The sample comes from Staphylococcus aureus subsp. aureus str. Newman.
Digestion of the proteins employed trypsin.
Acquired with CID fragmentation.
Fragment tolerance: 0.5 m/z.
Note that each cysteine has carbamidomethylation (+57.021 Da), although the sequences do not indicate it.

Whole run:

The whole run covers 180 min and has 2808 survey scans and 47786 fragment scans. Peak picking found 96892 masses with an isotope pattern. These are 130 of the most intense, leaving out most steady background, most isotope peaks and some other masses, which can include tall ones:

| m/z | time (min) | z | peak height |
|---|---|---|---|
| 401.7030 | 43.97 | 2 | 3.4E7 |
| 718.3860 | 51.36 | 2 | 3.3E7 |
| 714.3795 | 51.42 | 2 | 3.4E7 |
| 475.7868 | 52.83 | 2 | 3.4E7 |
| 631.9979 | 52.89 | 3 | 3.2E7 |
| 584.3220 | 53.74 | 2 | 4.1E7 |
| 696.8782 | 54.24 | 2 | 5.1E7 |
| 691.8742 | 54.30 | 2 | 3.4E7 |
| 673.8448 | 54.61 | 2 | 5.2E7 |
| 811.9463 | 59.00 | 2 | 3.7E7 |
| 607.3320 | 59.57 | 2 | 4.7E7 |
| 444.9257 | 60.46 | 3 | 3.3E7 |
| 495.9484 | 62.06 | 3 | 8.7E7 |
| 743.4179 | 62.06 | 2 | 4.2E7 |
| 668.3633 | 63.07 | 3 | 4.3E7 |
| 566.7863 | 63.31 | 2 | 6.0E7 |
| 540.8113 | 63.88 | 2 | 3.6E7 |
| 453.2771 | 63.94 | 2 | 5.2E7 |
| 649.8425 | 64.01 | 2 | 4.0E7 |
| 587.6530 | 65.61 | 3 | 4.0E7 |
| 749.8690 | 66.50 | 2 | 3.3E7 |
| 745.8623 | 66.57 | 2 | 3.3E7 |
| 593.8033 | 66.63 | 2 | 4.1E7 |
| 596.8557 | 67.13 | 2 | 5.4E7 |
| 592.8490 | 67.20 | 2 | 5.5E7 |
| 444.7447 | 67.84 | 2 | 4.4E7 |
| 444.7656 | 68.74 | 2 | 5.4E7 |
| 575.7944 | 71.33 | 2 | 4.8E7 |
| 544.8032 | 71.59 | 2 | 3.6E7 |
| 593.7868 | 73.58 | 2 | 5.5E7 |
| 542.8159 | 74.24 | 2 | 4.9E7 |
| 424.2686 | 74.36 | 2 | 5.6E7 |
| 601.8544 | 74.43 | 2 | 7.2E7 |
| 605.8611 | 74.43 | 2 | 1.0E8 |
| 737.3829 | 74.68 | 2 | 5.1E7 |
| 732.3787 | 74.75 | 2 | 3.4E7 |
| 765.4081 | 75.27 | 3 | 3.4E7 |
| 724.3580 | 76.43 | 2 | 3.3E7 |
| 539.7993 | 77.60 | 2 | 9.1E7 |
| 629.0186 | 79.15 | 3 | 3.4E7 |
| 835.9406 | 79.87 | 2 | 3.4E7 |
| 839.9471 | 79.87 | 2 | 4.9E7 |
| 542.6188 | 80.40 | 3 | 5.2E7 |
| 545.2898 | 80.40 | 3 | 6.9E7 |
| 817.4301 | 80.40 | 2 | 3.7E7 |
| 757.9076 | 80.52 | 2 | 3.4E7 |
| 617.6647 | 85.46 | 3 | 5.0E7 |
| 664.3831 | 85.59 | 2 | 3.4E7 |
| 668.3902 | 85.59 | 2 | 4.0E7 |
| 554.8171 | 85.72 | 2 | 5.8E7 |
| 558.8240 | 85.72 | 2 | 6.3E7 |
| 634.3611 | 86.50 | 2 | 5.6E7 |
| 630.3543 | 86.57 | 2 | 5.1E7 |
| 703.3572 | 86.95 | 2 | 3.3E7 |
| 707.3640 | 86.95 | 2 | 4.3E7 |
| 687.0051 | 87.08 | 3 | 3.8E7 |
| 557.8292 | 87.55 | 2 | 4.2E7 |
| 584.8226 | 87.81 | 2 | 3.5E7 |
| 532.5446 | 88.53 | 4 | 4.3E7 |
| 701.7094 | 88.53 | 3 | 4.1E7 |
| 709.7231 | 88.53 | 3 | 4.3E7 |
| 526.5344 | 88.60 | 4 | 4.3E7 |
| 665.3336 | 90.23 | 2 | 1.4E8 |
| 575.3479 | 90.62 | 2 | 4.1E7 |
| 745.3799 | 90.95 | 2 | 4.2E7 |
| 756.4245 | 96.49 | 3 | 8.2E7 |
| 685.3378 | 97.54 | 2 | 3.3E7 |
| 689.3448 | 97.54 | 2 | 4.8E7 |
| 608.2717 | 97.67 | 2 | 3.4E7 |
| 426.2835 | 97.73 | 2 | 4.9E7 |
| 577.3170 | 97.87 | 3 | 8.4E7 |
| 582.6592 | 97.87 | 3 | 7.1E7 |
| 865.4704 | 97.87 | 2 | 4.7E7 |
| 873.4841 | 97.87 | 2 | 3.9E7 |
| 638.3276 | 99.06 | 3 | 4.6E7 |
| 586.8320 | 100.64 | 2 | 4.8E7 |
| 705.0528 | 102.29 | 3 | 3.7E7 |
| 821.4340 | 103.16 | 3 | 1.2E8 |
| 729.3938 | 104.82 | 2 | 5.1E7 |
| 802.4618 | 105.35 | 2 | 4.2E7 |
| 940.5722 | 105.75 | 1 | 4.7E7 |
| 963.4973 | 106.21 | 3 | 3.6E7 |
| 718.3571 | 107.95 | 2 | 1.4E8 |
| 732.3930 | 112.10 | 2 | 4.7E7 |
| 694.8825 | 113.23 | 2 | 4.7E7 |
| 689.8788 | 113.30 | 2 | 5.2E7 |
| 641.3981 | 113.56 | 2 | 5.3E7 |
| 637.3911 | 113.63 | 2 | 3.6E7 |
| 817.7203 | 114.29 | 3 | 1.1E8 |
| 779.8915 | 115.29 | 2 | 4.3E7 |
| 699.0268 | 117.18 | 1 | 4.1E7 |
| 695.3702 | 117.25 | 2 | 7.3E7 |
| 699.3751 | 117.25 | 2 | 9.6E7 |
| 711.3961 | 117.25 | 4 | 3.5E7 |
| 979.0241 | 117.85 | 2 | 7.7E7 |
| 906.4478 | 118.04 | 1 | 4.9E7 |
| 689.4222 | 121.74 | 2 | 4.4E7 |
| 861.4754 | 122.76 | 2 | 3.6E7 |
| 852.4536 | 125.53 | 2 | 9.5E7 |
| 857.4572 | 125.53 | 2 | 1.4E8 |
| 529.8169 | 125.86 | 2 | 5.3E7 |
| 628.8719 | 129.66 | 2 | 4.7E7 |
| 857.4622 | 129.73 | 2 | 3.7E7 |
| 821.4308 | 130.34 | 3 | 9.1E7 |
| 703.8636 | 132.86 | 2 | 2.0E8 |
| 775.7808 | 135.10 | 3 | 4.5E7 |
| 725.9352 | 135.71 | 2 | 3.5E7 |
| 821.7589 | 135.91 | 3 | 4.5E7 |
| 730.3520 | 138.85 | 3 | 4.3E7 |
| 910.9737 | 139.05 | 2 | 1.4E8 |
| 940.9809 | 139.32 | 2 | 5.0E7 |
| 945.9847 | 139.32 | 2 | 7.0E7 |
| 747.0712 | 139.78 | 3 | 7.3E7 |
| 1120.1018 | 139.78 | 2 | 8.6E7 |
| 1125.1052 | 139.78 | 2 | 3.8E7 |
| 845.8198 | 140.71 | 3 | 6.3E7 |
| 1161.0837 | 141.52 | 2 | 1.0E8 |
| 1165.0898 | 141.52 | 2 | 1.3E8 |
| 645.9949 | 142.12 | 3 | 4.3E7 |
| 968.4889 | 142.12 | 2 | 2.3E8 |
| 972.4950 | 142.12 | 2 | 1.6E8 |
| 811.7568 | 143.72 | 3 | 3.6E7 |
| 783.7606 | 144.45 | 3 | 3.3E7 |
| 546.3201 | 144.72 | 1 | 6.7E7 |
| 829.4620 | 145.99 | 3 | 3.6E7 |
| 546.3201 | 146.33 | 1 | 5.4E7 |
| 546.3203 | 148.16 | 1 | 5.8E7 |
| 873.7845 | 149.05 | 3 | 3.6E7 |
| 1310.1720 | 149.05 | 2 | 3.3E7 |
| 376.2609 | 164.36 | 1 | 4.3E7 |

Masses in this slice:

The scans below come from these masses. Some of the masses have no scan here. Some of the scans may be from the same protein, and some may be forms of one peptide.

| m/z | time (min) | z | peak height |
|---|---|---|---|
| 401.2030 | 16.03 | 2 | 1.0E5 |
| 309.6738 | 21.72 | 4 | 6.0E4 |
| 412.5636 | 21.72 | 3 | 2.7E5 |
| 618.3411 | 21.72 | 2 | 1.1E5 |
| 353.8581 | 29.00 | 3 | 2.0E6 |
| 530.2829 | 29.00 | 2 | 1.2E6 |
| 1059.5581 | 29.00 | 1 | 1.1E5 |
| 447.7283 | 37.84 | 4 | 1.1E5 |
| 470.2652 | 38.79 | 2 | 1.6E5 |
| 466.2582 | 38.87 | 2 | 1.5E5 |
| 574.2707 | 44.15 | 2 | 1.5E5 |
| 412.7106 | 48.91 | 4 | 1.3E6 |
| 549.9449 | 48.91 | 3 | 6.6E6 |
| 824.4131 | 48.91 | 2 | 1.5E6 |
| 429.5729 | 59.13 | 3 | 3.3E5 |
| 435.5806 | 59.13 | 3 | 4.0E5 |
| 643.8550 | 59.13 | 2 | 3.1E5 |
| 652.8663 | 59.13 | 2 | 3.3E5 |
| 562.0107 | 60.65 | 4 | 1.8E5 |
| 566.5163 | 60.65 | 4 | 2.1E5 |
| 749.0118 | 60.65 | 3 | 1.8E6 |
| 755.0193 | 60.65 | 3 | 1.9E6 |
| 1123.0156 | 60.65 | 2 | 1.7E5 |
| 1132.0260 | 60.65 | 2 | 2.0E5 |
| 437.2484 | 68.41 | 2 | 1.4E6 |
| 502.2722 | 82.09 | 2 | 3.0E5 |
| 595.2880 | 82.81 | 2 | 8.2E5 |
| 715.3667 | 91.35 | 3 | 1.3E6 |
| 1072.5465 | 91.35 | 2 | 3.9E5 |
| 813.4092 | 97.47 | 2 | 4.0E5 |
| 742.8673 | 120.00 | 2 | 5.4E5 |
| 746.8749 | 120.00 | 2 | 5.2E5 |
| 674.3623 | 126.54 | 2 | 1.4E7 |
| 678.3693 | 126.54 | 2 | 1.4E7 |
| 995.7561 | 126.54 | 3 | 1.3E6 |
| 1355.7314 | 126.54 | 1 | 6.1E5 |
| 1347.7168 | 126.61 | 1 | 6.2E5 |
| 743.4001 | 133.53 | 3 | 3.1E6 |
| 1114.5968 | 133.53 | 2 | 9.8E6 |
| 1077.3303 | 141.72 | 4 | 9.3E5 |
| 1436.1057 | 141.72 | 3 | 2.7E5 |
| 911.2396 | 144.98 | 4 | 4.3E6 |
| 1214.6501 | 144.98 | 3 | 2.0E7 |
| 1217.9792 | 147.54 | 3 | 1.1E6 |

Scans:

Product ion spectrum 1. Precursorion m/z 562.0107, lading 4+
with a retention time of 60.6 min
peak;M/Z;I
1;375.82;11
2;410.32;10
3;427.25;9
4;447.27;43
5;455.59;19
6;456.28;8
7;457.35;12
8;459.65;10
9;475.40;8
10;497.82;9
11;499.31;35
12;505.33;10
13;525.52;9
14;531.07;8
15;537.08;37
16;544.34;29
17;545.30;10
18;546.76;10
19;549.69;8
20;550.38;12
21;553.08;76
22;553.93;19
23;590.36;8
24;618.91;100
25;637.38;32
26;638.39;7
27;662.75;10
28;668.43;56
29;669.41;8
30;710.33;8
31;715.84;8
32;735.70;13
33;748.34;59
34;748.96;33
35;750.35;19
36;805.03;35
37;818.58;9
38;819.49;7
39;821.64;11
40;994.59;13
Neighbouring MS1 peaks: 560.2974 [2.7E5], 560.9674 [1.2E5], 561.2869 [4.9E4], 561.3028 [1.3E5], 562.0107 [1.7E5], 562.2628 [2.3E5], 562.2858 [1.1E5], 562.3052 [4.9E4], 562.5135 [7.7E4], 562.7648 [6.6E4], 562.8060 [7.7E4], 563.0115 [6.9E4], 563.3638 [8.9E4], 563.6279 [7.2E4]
Labelled peaks: y8++ 475.40; y10++ 590.36; y11++ 618.91; y12++ 668.43; y13++ 748.34; y13+++ 499.31; y14++ 805.03; y14+++ 537.08; b4+ 427.25; b6+ 637.38; b7+ 750.35; b7++ 375.82; b9++ 505.33; y14-H2O+++ 531.07; b6+ 13C 638.39
Proposed peptide: HGMTPIICVGETDEERESGK (fairly high, 90%)

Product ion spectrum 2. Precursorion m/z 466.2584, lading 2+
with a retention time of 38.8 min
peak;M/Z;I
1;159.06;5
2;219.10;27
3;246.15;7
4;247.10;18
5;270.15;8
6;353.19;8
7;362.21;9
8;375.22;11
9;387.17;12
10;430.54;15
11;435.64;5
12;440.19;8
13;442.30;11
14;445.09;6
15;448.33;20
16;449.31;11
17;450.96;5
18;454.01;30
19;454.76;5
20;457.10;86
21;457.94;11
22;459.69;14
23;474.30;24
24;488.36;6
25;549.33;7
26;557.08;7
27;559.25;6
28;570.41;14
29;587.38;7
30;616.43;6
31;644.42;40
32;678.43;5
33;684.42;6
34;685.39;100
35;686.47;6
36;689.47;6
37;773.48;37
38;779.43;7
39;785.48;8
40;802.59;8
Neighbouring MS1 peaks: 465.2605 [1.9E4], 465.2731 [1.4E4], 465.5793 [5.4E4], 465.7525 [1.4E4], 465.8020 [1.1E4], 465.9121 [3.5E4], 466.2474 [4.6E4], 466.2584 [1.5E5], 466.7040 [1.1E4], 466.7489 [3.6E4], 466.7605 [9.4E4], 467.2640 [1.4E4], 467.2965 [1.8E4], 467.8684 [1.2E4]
Labelled peaks: y2+ 246.15; y3+ 375.22; y4+ 474.30; y5+ 587.38; y6+ 644.42; y7+ 773.48; y7++ 387.17; b2+ 159.06; b8+ 785.48; y5-NH3+ 570.41; b3-H2O+ 270.15; b5-H2O+ 440.19; p-H2O++ 457.10
Proposed peptide: ASEGIVEVK (high, 99%)

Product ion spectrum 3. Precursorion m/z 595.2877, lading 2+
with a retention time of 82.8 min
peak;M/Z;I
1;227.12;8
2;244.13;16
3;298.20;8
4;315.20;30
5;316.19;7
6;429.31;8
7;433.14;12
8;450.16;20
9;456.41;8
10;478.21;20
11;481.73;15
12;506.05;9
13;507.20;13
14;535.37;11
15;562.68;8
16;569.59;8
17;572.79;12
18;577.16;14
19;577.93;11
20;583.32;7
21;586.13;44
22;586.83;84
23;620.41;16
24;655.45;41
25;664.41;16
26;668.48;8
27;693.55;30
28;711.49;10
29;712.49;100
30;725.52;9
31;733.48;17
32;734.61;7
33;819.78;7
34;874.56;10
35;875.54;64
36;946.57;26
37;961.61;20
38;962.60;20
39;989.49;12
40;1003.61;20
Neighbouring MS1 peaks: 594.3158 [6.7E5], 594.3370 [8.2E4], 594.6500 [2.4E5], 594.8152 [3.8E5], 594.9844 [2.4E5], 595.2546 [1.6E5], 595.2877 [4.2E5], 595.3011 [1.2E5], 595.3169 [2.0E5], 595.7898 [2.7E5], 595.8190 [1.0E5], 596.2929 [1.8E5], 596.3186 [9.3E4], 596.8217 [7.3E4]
Labelled peaks: y3+ 429.31; y5+ 655.45; y6+ 712.49; y7+ 875.54; y8+ 946.57; y9+ 1003.61; b2+ 244.13; b3+ 315.20; b4+ 478.21; b5+ 535.37; b8+ 874.56; b2-NH3+ 227.12; y2-H2O+ or b3-NH3+ 298.20; p-H2O++ 586.13
Proposed peptide: WGAYGPELMR(+10) (high, 99%)

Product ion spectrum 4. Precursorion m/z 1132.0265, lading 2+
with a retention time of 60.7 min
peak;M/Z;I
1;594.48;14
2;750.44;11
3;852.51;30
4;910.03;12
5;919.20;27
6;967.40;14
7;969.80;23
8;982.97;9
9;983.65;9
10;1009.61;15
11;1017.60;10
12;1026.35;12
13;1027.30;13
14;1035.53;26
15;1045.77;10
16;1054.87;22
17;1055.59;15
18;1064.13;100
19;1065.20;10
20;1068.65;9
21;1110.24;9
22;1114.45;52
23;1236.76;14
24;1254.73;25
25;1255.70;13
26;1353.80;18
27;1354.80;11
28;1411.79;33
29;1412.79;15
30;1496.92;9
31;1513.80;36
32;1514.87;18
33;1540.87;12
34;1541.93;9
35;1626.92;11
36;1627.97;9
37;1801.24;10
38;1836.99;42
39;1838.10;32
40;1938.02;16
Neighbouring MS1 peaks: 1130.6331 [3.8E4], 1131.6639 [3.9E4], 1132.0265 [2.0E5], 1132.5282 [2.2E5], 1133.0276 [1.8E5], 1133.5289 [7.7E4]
Labelled peaks: y5+ 594.48; y7+ 852.51; y9+ 1068.65; y11+ 1254.73; y12+ 1353.80; y13+ 1513.80; y14+ 1626.92; y16+ 1836.99; y16++ 919.20; y17+ 1938.02; y17++ 969.80; b7+ 750.44; b9+ 1009.61; b13+ 1411.79; b14+ 1540.87; y11-H2O+ 1236.76; y11+ 13C 1255.70; y12+ 13C 1354.80; b13+ 13C 1412.79; y13+ 13C 1514.87; b14+ 13C 1541.93; y14+ 13C 1627.97; y16+ 13C 1838.10
Proposed peptide: HGMTPIICVGETDEER(+10)ESGK(+8) (high, 99%)

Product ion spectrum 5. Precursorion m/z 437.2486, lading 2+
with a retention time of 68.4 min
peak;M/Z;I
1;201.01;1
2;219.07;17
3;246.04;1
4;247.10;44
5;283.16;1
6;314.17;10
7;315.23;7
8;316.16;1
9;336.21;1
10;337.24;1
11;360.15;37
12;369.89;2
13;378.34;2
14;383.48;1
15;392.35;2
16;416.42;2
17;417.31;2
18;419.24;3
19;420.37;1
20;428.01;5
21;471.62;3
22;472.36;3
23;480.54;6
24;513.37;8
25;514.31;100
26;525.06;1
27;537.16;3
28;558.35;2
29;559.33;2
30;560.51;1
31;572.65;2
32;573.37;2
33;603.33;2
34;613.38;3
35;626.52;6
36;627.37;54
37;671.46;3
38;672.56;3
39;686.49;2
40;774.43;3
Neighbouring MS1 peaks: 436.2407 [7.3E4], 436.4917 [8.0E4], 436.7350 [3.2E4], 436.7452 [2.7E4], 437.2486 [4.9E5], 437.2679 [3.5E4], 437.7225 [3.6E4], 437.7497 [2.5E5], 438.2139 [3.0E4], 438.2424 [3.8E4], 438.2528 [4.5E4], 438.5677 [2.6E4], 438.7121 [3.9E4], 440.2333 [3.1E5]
Labelled peaks: y4+ 514.31; y5+ 627.37; y5++ 314.17; y6+ 774.43; b2+ 247.10; b3+ 360.15; b5+ 558.35; b6-H2O+ 671.46; a2+ 219.07
Proposed peptide: VFIPTMR(+10) (high, 99%)

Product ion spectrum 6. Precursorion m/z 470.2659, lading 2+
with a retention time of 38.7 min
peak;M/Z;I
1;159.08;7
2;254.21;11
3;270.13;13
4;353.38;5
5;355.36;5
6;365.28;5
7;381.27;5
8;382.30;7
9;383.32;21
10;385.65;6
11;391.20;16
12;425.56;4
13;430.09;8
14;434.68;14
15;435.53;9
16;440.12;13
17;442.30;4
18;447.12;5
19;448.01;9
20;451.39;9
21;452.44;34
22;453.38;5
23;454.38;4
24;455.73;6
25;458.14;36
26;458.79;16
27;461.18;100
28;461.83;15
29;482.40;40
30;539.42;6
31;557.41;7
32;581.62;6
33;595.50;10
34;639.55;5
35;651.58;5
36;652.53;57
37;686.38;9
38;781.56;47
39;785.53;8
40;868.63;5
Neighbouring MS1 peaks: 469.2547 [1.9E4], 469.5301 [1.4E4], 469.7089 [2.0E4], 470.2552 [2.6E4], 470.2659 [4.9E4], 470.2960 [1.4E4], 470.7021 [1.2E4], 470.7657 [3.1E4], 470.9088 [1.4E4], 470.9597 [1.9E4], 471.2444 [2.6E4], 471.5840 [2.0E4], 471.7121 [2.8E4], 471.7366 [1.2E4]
Against scan 2, the neutral mass is about 8.01 Da heavier. Shared peaks include scan 2's b2+ and b8+. Shifted by that mass: scan 2's y2+ to 254.21, y3+ to 383.32, y4+ to 482.40, y5+ to 595.50, y6+ to 652.53.
Labelled peaks: y2+ 254.21; y3+ 383.32; y4+ 482.40; y5+ 595.50; y6+ 652.53; y7+ 781.56; y7++ 391.20; y8+ 868.63; y8++ 434.68; b2+ 159.08; b5+ 458.14; b6+ 557.41; b7+ 686.38; b8+ 785.53; y3-H2O+ 365.28; y7-H2O++ 382.30; b3-H2O+ 270.13; b6-H2O+ 539.42; p-H2O++ 461.18
Proposed peptide: ASEGIVEVK(+8) (high, 99%)

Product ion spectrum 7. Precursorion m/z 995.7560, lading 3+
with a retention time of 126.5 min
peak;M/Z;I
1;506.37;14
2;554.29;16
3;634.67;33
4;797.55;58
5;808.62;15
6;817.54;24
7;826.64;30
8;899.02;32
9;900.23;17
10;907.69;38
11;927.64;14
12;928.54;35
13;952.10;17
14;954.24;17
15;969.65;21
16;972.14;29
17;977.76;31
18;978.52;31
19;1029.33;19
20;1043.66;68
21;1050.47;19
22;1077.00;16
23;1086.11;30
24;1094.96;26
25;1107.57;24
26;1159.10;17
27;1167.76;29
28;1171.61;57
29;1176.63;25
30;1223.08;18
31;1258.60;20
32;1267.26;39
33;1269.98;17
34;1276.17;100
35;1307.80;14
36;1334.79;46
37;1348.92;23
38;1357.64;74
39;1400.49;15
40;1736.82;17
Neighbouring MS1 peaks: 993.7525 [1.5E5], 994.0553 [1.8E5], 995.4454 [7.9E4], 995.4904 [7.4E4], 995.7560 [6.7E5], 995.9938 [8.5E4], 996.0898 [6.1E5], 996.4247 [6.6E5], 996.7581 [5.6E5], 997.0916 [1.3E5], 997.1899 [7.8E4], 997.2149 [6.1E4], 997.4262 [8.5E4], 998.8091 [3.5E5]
Labelled peaks: y4+ 506.37; y5+ 634.67; y6+ 797.55; y7+ 928.54; y8+ 1043.66; y9+ 1171.61; y10+ 1334.79; y23++ 1400.49; b8+ 907.69; b10+ 1107.57; b10++ 554.29; b12+ 1307.80; b15++ 826.64; b17++ 972.14; b19++ 1094.96; b22++ 1276.17; b23++ 1357.64; b15-H2O++ 817.54; b16-H2O++ 899.02; b19-H2O++ 1086.11; b20-H2O++ 1167.76; b22-H2O++ 1267.26; b23-H2O++ 1348.92; b20++ or b11-H2O+ 1176.63
Proposed peptide: DAYSFHADEASLDQTYQDMYQAYSR(+10) (high, 99%)

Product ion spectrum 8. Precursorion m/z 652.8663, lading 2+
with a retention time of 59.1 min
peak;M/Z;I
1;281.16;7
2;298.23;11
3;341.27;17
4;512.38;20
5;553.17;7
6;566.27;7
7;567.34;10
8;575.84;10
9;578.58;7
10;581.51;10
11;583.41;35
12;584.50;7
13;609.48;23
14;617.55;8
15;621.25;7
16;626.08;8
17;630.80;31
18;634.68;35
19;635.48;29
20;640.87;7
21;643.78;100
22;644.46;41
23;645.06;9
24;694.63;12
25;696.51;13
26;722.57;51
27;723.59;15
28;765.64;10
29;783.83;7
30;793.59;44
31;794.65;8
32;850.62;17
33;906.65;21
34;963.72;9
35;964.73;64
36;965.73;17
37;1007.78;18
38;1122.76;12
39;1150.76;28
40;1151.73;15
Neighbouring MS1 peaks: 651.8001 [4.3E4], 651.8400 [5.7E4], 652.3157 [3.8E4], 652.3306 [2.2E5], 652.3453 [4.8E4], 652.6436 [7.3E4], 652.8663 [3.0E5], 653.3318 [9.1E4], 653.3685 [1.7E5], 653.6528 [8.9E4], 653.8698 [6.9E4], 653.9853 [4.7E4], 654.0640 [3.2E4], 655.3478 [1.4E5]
Labelled peaks: y2+ 341.27; y4+ 512.38; y5+ 583.41; y6+ 696.51; y8+ 906.65; y9+ 1007.78; b2+ 298.23; b5+ 609.48; b6+ 722.57; b7+ 793.59; b8+ 850.62; b9+ 964.73; b10+ 1150.76; y5-NH3+ 566.27; y10-H2O++ 578.58; b2-NH3+ 281.16; a5+ 581.51; a10+ 1122.76; p-H2O++ 643.78; y5+ 13C 584.50; b6+ 13C 723.59; b7+ 13C 794.65; b9+ 13C 965.73; b10+ 13C 1151.73
Proposed peptide: MR(+10)TPIIAGNWK(+8) (high, 99%)

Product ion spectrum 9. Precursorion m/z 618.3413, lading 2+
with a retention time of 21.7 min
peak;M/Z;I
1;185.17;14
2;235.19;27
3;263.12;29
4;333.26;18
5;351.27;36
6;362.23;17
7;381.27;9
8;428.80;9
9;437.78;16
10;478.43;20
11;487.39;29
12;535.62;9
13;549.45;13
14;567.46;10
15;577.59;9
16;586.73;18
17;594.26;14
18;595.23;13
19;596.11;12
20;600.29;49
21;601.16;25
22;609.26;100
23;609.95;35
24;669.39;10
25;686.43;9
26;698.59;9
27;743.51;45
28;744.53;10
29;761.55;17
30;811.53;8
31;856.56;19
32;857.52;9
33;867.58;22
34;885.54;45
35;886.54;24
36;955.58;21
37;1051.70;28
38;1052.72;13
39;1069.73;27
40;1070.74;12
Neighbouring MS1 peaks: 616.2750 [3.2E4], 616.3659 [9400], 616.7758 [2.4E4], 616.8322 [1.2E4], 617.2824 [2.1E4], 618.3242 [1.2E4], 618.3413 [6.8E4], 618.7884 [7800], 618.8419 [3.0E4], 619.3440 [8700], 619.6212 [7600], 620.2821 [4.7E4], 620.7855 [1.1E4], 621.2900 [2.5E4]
Labelled peaks: y1+ 185.17; y2+ 351.27; y4+ 567.46; y6+ 761.55; y6++ 381.27; y7++ 437.78; y8++ 487.39; b2+ 263.12; b3+ 362.23; b6+ 669.39; b8+ 885.54; b9+ 1051.70; y2-H2O+ 333.26; y5-H2O+ 686.43; y7-H2O+ 856.56; y8-H2O+ 955.58; b8-H2O+ 867.58; a2+ 235.19; p-H2O++ 609.26; y7-H2O+ 13C 857.52; b8+ 13C 886.54; b9+ 13C 1052.72
Proposed peptide: YVVIGHSER(+10)R(+10) (high, 99%)

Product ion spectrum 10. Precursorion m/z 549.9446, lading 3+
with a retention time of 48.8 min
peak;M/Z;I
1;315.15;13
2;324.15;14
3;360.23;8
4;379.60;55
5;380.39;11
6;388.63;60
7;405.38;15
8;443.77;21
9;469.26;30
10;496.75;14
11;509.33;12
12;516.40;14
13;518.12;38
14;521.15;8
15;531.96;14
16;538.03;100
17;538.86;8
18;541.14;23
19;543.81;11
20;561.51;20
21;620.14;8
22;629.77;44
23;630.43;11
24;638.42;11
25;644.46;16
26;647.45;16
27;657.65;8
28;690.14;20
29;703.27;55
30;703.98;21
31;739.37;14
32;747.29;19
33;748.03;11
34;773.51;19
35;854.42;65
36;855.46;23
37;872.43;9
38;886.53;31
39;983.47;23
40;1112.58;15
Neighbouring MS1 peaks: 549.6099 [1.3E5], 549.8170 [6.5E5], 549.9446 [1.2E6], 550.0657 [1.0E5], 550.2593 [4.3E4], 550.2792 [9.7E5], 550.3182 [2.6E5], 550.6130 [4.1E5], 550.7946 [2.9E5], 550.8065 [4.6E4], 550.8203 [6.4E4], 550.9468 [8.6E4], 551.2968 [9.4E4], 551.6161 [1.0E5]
Labelled peaks: y3+ 405.38; y4+ 518.12; y5+ 647.45; y5++ 324.15; y6++ 388.63; y8++ 496.75; y9++ 561.51; y10++ 629.77; y11++ 703.27; y11+++ 469.26; b6++ 379.60; b7+ 872.43; b12++ 747.29; b4-H2O+ 509.33; b5-H2O+ 638.42; b7-H2O+ 854.42; b8-H2O+ 983.47; b9-H2O+ 1112.58; b7-H2O+ 13C 855.46
Proposed peptide: ELFHETDEEINK(+8)K(+8) (high, 99%)

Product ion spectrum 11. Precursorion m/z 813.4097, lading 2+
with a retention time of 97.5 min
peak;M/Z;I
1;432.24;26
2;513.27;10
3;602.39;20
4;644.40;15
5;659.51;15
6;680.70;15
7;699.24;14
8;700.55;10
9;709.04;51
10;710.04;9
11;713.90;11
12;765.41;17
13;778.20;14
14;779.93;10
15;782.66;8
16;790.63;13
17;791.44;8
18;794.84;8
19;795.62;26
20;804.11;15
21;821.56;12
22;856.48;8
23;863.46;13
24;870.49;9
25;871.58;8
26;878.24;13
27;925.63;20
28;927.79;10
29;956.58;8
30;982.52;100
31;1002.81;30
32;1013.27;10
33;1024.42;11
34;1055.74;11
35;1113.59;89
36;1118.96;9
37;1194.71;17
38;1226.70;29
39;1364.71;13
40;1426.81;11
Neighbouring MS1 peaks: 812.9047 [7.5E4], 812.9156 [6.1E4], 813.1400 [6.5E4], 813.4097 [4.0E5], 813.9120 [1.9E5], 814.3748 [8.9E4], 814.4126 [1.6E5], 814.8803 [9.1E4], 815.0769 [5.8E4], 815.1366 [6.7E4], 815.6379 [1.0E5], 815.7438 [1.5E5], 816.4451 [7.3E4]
Labelled peaks: y4+ 432.24; y6+ 602.39; y7+ 765.41; y8+ 925.63; y9+ 982.52; y10+ 1113.59; y11+ 1226.70; y13+ 1426.81; y13++ 713.90; y14++ 778.20; b5+ 513.27; b6+ 644.40; b9+ 1024.42; b11+ 1194.71; b13+ 1364.71
Proposed peptide: AQSLIMGCYGIGISR (high, 99%)

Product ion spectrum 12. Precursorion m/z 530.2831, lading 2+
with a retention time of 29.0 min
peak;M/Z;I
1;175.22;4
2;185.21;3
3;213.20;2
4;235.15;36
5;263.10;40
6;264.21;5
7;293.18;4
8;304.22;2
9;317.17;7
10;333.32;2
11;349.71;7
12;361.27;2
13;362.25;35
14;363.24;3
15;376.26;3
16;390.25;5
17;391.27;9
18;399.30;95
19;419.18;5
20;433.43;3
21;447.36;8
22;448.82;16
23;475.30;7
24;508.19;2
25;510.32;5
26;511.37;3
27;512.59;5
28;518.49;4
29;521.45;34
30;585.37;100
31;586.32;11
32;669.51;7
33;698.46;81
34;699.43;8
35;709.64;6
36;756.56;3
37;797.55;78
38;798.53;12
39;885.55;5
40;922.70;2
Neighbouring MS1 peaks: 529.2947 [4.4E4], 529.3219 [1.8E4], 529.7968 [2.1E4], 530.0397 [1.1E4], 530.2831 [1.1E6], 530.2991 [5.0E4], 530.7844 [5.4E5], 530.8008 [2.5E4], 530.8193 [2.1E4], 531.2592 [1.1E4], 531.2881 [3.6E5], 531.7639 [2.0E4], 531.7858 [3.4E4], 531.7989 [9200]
Against scan 9, this peptide measures about 176.12 Da lighter. Recurring here: that scan's b2+, b3+, b6+ and b8+. Shifted by that mass, divided by the ion's charge: that scan's y2+ to 175.22 (y1+ here), y4+ to 391.27 (y3+ here), y6+ to 585.37 (y5+ here), y6++ to 293.18 (y5++ here), y8++ to 399.30 (y7++ here).
Labelled peaks: y1+ 175.22; y2+ 304.22; y3+ 391.27; y5+ 585.37; y5++ 293.18; y6+ 698.46; y7+ 797.55; y7++ 399.30; y8++ 448.82; b2+ 263.10; b3+ 362.25; b4+ 475.30; b6+ 669.51; b7+ 756.56; b8+ 885.55; y4-H2O+ 510.32; a2+ 235.15; a4+ 447.36; p-H2O++ 521.45; b3+ 13C 363.24; y5+ 13C 586.32; y6+ 13C 699.43; y7+ 13C 798.53
Proposed peptide: YVVIGHSER (high, 99%)

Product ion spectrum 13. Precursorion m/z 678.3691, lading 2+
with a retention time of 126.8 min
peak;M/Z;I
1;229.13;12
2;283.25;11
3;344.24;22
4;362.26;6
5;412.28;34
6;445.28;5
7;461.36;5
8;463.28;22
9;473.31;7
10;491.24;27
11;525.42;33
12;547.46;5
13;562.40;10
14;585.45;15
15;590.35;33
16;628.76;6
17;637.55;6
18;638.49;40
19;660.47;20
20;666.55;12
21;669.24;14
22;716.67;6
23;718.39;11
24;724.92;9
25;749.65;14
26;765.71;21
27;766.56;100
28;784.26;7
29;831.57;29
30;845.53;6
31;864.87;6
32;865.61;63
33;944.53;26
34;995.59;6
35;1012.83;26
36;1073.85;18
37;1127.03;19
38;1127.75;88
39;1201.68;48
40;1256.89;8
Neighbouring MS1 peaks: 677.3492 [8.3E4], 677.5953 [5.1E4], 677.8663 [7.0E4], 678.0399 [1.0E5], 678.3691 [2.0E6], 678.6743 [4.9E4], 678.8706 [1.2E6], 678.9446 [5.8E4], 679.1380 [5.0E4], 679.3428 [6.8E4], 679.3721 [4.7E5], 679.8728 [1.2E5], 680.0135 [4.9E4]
Labelled peaks: y3+ 283.25; y4+ 412.28; y5+ 525.42; y6+ 638.49; y7+ 766.56; y8+ 865.61; y9+ 1012.83; y10+ 1127.75; y11+ 1256.89; b2+ 229.13; b3+ 344.24; b4+ 491.24; b5+ 590.35; b6+ 718.39; b7+ 831.57; b8+ 944.53; b11+ 1201.68; y9-NH3+ 995.59; b4-H2O+ 473.31; a4+ 463.28; a5+ 562.40; p-H2O++ 669.24
Proposed peptide: VEDFVQLLEGAK(+8) (high, 99%)

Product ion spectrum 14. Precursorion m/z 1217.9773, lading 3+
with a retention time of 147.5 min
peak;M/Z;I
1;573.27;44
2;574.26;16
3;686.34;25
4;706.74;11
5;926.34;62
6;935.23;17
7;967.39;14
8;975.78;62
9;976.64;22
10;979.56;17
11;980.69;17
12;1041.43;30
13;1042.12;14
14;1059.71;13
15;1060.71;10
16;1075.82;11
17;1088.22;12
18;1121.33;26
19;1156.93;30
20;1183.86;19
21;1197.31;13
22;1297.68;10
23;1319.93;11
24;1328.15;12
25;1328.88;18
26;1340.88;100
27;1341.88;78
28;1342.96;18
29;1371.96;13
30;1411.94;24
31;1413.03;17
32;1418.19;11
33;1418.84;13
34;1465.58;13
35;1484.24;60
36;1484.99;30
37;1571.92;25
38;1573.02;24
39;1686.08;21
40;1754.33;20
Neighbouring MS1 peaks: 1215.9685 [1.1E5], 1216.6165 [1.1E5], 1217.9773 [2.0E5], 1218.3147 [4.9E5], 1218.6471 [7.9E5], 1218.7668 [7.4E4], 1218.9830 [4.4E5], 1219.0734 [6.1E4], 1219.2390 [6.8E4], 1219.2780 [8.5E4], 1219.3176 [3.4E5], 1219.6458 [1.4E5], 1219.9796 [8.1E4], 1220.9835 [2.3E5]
Labelled peaks: y10+ 1059.71; y13+ 1340.88; y14+ 1411.94; y14++ 706.74; y15+ 1571.92; y25++ 1328.15; y28++ 1484.24; b5+ 573.27; b6+ 686.34; b17++ 935.23; b19++ 1041.43; b20++ 1121.33; b21++ 1156.93; b26++ 1418.19; b9-H2O+ 979.56; b18-H2O++ 975.78; b5+ 13C 574.26; y10+ 13C 1060.71; y13+ 13C 1341.88; y14+ 13C 1413.03; y15+ 13C 1573.02
Proposed peptide: (+26)-DFVNALPTLPDSKEVESVICAPAIQLDALTTAVK (very low, 35%)

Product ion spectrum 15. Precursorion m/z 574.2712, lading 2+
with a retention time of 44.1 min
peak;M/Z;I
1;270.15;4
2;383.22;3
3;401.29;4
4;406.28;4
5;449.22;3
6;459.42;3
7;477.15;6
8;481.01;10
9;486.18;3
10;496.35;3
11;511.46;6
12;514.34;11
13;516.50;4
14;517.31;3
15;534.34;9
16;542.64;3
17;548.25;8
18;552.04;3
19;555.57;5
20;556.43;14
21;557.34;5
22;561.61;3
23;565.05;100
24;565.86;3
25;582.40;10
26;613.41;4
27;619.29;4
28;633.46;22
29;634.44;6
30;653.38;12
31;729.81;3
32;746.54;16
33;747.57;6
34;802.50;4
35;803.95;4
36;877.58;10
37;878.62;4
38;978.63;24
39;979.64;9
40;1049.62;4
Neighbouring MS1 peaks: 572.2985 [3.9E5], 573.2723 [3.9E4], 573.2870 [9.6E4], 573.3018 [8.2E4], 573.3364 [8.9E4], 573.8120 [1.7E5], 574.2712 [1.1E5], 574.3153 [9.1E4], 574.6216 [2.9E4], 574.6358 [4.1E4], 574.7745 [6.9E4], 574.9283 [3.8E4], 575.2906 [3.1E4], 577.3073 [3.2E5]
Labelled peaks: y4+ 511.46; y5+ 582.40; y6+ 653.38; b4-H2O+ 477.15; b5-H2O+ 548.25; b6-H2O+ 619.29; p-H2O++ 565.05
Proposed peptide: ESDYAANIEK(+8) (medium, 70%)

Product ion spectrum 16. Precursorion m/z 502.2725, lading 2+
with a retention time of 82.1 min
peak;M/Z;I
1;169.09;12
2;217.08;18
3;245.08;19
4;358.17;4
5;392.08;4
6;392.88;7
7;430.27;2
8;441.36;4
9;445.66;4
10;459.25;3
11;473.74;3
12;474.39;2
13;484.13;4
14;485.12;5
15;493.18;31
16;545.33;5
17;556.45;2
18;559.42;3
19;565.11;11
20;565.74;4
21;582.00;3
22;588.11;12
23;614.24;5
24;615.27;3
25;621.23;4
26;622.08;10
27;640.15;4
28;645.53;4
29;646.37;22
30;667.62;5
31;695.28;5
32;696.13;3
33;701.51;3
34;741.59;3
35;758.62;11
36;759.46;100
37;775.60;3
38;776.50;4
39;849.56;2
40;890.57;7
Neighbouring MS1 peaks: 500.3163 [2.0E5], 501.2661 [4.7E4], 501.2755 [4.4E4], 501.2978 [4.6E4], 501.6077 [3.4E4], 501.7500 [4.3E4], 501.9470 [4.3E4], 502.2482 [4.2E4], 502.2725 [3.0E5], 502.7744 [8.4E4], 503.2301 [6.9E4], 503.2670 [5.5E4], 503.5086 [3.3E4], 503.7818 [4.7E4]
Labelled peaks: y3+ 430.27; y4+ 545.33; y5+ 646.37; y6+ 759.46; y7+ 890.57; b2+ 245.08; b3+ 358.17; b4+ 459.25; b7+ 849.56; b4-H2O+ 441.36; b5-H2O+ 556.45; a2+ 217.08; p-H2O++ 493.18
Proposed peptide: LMLTDFQK(+8) (high, 99%)

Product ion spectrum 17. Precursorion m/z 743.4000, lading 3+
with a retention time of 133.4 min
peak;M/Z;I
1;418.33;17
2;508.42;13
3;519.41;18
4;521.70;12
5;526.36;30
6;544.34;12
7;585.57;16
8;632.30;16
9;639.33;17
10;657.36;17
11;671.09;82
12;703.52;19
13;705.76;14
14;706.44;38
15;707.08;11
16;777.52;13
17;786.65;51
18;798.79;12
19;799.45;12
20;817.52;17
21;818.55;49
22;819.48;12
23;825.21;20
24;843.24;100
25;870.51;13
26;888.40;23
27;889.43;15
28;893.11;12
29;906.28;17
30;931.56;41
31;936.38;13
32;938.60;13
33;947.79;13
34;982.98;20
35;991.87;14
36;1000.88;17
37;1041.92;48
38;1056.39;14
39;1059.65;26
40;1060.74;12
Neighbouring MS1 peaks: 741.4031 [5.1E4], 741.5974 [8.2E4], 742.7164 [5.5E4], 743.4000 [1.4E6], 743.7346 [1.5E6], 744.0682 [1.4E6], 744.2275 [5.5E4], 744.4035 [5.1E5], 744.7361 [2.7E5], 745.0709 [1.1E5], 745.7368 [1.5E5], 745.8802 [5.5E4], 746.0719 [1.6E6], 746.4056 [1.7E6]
Labelled peaks: y4+ 418.33; y5+ 519.41; y6+ 632.30; y7+ 703.52; y8+ 818.55; y9+ 931.56; y10+ 1059.65; y13++ 671.09; y15++ 786.65; y16++ 843.24; y18++ 936.38; y19++ 1000.88; b5+ 544.34; b6+ 657.36; b7+ 817.52; b8+ 888.40; b11++ 585.57; b17++ 906.28; b20++ 1041.92; b5-H2O+ 526.36; b6-H2O+ 639.33; b8-H2O+ 870.51; y8+ 13C 819.48; b8+ 13C 889.43; y10+ 13C 1060.74
Proposed peptide: EVESVICAPAIQLDALTTAVK (high, 99%)

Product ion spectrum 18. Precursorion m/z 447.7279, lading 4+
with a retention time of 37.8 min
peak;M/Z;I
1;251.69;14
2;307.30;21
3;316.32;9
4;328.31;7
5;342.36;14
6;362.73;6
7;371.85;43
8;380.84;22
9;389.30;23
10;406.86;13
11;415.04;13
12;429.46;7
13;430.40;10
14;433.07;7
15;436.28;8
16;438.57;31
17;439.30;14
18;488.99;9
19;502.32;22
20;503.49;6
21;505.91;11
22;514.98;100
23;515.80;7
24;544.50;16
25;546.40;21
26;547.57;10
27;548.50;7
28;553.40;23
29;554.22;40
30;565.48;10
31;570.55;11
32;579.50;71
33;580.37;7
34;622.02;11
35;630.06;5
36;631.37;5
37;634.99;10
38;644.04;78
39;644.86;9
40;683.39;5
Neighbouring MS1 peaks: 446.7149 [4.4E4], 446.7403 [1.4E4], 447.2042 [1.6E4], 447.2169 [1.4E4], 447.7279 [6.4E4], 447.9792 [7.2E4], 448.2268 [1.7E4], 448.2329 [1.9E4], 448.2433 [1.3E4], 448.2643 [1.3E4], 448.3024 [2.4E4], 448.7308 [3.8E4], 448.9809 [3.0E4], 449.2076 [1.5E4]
Labelled peaks: y3+ 389.30; y4+ 502.32; y4++ 251.69; y5+ 631.37; y5++ 316.32; y7++ 438.57; y8++ 488.99; y9++ 553.40; y10++ 622.02; y10+++ 415.04; b4+ 546.40; b5+ 683.39; b5++ 342.36; b6++ 406.86; b8++ 514.98; b9++ 579.50; b10++ 644.04; b9-H2O++ 570.55; b10-H2O++ 634.99; y4+ 13C 503.49
Proposed peptide: RELFHETDEEINKK (high, 99%)

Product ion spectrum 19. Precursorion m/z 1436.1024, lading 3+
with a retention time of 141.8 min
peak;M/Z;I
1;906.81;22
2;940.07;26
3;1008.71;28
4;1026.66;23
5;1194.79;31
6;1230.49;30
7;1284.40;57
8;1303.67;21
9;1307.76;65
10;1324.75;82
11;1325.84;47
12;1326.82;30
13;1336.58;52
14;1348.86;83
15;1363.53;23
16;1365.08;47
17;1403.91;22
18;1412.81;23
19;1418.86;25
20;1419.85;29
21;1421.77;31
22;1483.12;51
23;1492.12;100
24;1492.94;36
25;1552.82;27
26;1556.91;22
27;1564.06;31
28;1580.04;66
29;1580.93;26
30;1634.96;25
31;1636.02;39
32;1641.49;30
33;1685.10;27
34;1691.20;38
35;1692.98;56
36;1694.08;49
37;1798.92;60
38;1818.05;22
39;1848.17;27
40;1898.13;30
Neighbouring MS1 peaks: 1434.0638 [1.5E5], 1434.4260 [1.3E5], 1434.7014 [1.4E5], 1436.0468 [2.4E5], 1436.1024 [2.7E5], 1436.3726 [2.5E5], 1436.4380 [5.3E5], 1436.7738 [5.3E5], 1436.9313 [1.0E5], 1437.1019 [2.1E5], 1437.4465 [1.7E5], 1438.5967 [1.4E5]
Labelled peaks: y13+ 1348.86; y14+ 1419.85; y15+ 1580.04; y16+ 1692.98; y18++ 940.07; y23++ 1230.49; y25++ 1336.58; y28++ 1492.12; b9+ 1026.66; b12+ 1324.75; b13+ 1421.77; b15+ 1636.02; b24++ 1307.76; b29++ 1564.06; b33++ 1798.92; b12+ 13C 1325.84; y15+ 13C 1580.93; y16+ 13C 1694.08
Proposed peptide: TVQEAK(+8)DFVNALPTLPDSK(+8)EVESVICAPAIQLDALTTAVK(+8) (fairly high, 90%)

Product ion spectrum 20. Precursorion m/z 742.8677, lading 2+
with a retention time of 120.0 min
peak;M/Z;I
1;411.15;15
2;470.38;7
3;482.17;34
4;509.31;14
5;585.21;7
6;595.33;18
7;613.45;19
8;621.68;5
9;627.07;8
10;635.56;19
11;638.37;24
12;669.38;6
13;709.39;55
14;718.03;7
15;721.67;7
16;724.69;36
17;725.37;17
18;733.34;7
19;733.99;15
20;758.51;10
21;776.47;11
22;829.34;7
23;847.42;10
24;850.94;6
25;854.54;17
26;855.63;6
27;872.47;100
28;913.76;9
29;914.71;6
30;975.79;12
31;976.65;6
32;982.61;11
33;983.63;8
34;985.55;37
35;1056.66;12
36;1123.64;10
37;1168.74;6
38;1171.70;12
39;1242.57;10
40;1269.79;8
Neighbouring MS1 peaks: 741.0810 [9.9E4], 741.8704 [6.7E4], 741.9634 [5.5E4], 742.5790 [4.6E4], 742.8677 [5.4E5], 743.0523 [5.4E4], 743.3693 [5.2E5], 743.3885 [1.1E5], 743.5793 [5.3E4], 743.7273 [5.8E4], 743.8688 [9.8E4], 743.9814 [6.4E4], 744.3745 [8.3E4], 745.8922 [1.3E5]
Labelled peaks: y4+ 509.31; y5+ 638.37; y6+ 709.39; y7+ 872.47; y8+ 985.55; y9+ 1056.66; y10+ 1171.70; y11+ 1242.57; b6+ 613.45; b7+ 776.47; b8+ 847.42; b10+ 1123.64; y7-H2O+ 854.54; y12-H2O++ 669.38; b4-H2O+ 411.15; b5-H2O+ 482.17; b6-H2O+ 595.33; b7-H2O+ 758.51; b8-H2O+ 829.34; p-H2O++ 733.99; y7-H2O+ 13C 855.63
Proposed peptide: ELADALYAEFNTK (high, 99%)

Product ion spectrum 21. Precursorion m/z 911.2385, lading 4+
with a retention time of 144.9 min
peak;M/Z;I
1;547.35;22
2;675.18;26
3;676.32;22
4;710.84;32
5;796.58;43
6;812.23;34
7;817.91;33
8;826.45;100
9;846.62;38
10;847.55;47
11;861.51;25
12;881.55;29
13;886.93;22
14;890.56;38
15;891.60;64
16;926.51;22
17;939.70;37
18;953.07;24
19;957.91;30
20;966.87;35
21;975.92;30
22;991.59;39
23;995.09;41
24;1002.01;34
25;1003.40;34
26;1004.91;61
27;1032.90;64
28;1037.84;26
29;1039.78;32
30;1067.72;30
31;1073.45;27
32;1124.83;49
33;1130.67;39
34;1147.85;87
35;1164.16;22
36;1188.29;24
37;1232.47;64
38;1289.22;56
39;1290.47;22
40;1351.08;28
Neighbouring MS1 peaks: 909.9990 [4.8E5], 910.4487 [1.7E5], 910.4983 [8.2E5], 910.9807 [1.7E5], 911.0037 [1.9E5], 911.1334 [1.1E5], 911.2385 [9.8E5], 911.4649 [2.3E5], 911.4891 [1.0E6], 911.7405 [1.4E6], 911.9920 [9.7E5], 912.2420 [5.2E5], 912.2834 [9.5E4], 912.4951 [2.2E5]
Labelled peaks: y8+ 826.45; y9+ 939.70; y10+ 1067.72; y13++ 675.18; y19++ 1004.91; y25+++ 891.60; y28+++ 995.09; b5+ 547.35; b15++ 817.91; b18++ 975.92; b21++ 1147.85
Proposed peptide: DFVNALPTLPDSK(+8)EVESVICAPAIQLDALTTAVK(+8) (fairly high, 90%)

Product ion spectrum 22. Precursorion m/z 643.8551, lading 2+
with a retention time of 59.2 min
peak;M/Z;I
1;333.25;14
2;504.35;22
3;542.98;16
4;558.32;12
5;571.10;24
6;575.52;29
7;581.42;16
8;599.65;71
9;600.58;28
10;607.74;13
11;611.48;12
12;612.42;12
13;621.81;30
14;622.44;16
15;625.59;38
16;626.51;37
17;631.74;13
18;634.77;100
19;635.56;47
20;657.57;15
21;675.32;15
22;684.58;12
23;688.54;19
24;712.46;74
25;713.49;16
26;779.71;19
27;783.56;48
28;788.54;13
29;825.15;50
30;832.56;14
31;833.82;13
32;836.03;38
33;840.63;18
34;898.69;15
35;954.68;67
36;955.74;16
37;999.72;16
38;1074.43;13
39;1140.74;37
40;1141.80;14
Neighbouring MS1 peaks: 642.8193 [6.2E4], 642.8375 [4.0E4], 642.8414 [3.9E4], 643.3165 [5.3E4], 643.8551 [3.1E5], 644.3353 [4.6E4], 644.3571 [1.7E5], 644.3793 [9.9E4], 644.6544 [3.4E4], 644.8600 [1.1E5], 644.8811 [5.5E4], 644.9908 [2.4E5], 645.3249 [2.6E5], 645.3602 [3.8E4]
Labelled peaks: y2+ 333.25; y4+ 504.35; y5+ 575.52; y6+ 688.54; y8+ 898.69; y9+ 999.72; b6+ 712.46; b7+ 783.56; b8+ 840.63; b9+ 954.68; b10+ 1140.74; b10++ 571.10; b5-H2O+ 581.42; a6+ 684.58; p-H2O++ 634.77; b6+ 13C 713.49; b9+ 13C 955.74; b10+ 13C 1141.80
Proposed peptide: MRTPIIAGNWK (high, 99%)

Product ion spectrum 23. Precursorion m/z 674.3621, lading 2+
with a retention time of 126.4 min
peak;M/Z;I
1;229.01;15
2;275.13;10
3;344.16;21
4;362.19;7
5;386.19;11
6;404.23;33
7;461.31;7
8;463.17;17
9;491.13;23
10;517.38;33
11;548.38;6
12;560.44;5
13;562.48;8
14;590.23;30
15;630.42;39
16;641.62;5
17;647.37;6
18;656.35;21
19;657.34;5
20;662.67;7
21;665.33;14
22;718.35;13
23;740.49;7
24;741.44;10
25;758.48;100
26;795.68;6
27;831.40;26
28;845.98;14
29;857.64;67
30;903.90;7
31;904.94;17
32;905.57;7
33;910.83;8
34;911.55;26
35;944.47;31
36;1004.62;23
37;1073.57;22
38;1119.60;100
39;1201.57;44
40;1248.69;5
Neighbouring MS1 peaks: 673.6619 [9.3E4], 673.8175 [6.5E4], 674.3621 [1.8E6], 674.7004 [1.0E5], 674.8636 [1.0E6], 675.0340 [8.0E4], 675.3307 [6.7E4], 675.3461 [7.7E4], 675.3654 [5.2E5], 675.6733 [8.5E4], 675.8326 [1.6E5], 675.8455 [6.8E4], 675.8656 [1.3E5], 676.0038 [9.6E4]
Against scan 13, the neutral mass is about 8.01 Da lighter. Shared peaks include that scan's b2+, b3+, b4+, b5+, b6+, b7+, b8+ and b11+. Shifted by that mass: that scan's y3+ to 275.13, y4+ to 404.23, y5+ to 517.38, y6+ to 630.42, y7+ to 758.48.
Labelled peaks: y3+ 275.13; y4+ 404.23; y5+ 517.38; y6+ 630.42; y7+ 758.48; y8+ 857.64; y9+ 1004.62; y10+ 1119.60; y10++ 560.44; y11+ 1248.69; b2+ 229.01; b3+ 344.16; b4+ 491.13; b5+ 590.23; b6+ 718.35; b7+ 831.40; b8+ 944.47; b9+ 1073.57; b11+ 1201.57; y4-H2O+ 386.19; y7-H2O+ 740.49; y7-NH3+ 741.44; a4+ 463.17; p-H2O++ 665.33
Proposed peptide: VEDFVQLLEGAK (high, 99%)

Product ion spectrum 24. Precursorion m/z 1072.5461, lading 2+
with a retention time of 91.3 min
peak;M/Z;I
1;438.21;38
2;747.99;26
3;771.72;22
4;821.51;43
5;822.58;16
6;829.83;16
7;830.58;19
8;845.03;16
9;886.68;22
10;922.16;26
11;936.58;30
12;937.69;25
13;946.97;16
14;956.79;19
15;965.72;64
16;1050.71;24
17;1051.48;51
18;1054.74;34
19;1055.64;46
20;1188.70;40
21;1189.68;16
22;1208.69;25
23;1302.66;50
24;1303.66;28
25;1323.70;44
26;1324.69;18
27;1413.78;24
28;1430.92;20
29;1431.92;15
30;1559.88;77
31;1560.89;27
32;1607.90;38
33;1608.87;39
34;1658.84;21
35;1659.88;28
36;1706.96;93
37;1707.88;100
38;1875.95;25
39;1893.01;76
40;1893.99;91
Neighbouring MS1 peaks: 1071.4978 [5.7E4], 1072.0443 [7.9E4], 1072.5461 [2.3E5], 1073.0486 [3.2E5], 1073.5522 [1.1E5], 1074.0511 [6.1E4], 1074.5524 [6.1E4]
Labelled peaks: y3+ 438.21; y7+ 821.51; y8+ 936.58; y9+ 1051.48; y10+ 1188.70; y11+ 1302.66; y12+ 1430.92; y13+ 1559.88; y14+ 1658.84; y15++ 886.68; y16++ 922.16; y17++ 965.72; b11+ 1208.69; b12+ 1323.70; b14++ 747.99; b15+ 1607.90; b16+ 1706.96; b17+ 1893.01; b17++ 946.97; y12-NH3+ 1413.78; y13-H2O++ 771.72; b16-H2O++ 845.03; b17-NH3+ 1875.95; y17-H2O++ or b9+ 956.79; y7+ 13C 822.58; y10+ 13C 1189.68; y11+ 13C 1303.66; b12+ 13C 1324.69; y12+ 13C 1431.92; y13+ 13C 1560.89; b15+ 13C 1608.87; b16+ 13C 1707.88; b17+ 13C 1893.99
Proposed peptide: TLSAIVEQNHDDNGIVWPK(+8) (high, 99%)

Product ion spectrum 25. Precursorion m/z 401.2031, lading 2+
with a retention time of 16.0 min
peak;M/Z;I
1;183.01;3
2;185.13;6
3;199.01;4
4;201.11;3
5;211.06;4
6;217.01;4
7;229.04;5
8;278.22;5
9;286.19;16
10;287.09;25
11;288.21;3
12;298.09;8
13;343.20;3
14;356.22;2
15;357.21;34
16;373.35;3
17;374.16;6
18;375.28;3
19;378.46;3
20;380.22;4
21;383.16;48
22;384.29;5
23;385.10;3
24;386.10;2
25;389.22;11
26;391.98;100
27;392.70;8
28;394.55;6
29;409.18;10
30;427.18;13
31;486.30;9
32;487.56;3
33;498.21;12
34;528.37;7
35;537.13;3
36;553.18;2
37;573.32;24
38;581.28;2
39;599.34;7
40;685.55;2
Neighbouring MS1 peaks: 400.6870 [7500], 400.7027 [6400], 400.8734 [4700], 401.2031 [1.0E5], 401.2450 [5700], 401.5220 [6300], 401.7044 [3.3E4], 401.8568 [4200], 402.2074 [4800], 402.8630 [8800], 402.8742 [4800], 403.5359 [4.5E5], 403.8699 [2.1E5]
Labelled peaks: y1+ 185.13; y2+ 286.19; y3+ 357.21; y4+ 486.30; y5+ 573.32; y5++ 287.09; b2+ 229.04; b2-H2O+ 211.06; b3-H2O+ 298.09; b4-H2O+ 427.18; b5-H2O+ 498.21; b6-H2O+ 599.34; a2+ 201.11; p-H2O++ 391.98
Proposed peptide: EVSEATR(+10) (high, 99%)

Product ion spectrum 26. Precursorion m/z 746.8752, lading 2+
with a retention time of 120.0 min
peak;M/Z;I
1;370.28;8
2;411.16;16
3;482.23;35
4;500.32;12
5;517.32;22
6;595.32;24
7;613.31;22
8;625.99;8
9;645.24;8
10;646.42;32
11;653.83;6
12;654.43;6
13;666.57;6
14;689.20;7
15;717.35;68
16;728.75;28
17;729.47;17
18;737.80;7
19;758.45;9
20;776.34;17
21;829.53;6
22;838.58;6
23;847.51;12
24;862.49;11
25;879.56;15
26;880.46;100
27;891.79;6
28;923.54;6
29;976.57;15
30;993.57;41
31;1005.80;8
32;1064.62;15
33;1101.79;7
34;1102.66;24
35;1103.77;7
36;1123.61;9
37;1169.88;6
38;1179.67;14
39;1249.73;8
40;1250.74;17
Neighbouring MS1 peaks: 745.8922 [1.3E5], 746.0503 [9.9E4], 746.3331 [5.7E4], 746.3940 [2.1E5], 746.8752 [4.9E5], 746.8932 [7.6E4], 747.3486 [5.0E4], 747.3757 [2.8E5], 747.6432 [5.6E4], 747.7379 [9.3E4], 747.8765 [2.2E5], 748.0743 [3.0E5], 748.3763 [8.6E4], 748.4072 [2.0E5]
Against scan 20, this peptide measures about 8.01 Da heavier. The peaks in common include scan 20's b6+, b7+, b8+ and b10+. Moved by the same mass: scan 20's y4+ to 517.32, y5+ to 646.42, y6+ to 717.35, y7+ to 880.46, y8+ to 993.57.
Labelled peaks: y3+ 370.28; y4+ 517.32; y5+ 646.42; y6+ 717.35; y7+ 880.46; y8+ 993.57; y9+ 1064.62; y10+ 1179.67; y11+ 1250.74; y11++ 625.99; b5+ 500.32; b6+ 613.31; b7+ 776.34; b8+ 847.51; b9+ 976.57; b10+ 1123.61; y7-H2O+ 862.49; b4-H2O+ 411.16; b5-H2O+ 482.23; b6-H2O+ 595.32; b7-H2O+ 758.45; b8-H2O+ 829.53; p-H2O++ 737.80
Proposed peptide: ELADALYAEFNTK(+8) (high, 99%)

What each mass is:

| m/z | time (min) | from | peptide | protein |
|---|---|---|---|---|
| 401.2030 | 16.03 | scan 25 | EVSEATR(+10) | tpiA |
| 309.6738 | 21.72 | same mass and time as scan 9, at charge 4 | YVVIGHSER(+10)R(+10) | tpiA |
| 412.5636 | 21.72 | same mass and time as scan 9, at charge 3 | YVVIGHSER(+10)R(+10) | tpiA |
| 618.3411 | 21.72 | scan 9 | YVVIGHSER(+10)R(+10) | tpiA |
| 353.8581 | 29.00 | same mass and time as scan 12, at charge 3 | YVVIGHSER | tpiA |
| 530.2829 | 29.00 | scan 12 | YVVIGHSER | tpiA |
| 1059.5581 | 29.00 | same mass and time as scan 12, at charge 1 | YVVIGHSER | tpiA |
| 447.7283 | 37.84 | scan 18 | RELFHETDEEINKK | tpiA |
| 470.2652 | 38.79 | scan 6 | ASEGIVEVK(+8) | proS |
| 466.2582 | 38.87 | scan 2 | ASEGIVEVK | proS |
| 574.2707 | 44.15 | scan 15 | ESDYAANIEK(+8) (uncertain) | proS, if the peptide is right |
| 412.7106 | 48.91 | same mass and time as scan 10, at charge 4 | ELFHETDEEINK(+8)K(+8) | tpiA |
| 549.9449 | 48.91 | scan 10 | ELFHETDEEINK(+8)K(+8) | tpiA |
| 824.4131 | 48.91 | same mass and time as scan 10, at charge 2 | ELFHETDEEINK(+8)K(+8) | tpiA |
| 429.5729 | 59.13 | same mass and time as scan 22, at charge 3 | MRTPIIAGNWK | tpiA |
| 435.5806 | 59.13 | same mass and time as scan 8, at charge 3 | MR(+10)TPIIAGNWK(+8) | tpiA |
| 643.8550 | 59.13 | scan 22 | MRTPIIAGNWK | tpiA |
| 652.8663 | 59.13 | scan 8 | MR(+10)TPIIAGNWK(+8) | tpiA |
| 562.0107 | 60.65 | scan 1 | HGMTPIICVGETDEERESGK | tpiA |
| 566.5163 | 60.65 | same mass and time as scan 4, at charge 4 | HGMTPIICVGETDEER(+10)ESGK(+8) | tpiA |
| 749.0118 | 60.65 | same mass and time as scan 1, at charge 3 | HGMTPIICVGETDEERESGK | tpiA |
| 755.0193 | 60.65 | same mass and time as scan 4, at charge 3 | HGMTPIICVGETDEER(+10)ESGK(+8) | tpiA |
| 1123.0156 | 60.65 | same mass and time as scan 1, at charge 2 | HGMTPIICVGETDEERESGK | tpiA |
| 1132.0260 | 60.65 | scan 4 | HGMTPIICVGETDEER(+10)ESGK(+8) | tpiA |
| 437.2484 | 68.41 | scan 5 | VFIPTMR(+10) | proS |
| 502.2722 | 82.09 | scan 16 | LMLTDFQK(+8) | Uncharacterized protein (A0A0H3KAA8) |
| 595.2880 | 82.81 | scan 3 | WGAYGPELMR(+10) | proS |
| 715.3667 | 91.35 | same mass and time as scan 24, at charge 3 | TLSAIVEQNHDDNGIVWPK(+8) | proS |
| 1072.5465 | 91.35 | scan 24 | TLSAIVEQNHDDNGIVWPK(+8) | proS |
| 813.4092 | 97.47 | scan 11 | AQSLIMGCYGIGISR | proS |
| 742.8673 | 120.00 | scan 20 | ELADALYAEFNTK | proS |
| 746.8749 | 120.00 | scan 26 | ELADALYAEFNTK(+8) | proS |
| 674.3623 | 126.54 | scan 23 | VEDFVQLLEGAK | tpiA |
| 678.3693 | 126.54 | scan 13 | VEDFVQLLEGAK(+8) | tpiA |
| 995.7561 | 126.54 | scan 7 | DAYSFHADEASLDQTYQDMYQAYSR(+10) | proS |
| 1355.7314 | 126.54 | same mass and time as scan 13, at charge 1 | VEDFVQLLEGAK(+8) | tpiA |
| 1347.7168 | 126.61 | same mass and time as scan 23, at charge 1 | VEDFVQLLEGAK | tpiA |
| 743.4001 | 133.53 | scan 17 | EVESVICAPAIQLDALTTAVK | tpiA |
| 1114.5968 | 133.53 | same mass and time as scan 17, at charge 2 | EVESVICAPAIQLDALTTAVK | tpiA |
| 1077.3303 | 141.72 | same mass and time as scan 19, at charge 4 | TVQEAK(+8)DFVNALPTLPDSK(+8)EVESVICAPAIQLDALTTAVK(+8) | tpiA |
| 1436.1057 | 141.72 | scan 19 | TVQEAK(+8)DFVNALPTLPDSK(+8)EVESVICAPAIQLDALTTAVK(+8) | tpiA |
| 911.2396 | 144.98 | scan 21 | DFVNALPTLPDSK(+8)EVESVICAPAIQLDALTTAVK(+8) | tpiA |
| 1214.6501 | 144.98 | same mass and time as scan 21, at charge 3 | DFVNALPTLPDSK(+8)EVESVICAPAIQLDALTTAVK(+8) | tpiA |
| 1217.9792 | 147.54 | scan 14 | (+26)-DFVNALPTLPDSKEVESVICAPAIQLDALTTAVK (only a guess) | tpiA, if the peptide is right |

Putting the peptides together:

- Scans 1, 4, 8, 9, 10, 12, 13, 17, 18, 19, 21, 22, 23 and 25: 11 peptides of Triosephosphate isomerase (tpiA, A6QF83). These scans cover residues 1-11, 15-54, 92-114, 121-140, 203-209 and 242-253 of its 253 residues. Scan 14 may belong here too.
- Scans 2, 3, 5, 6, 7, 11, 20, 24 and 26: 7 peptides of Proline--tRNA ligase (proS, A6QGG3). These scans cover residues 6-12, 86-95, 159-183, 432-465, 486-498 and 532-540 of its 567 residues. Scan 15 may belong here too.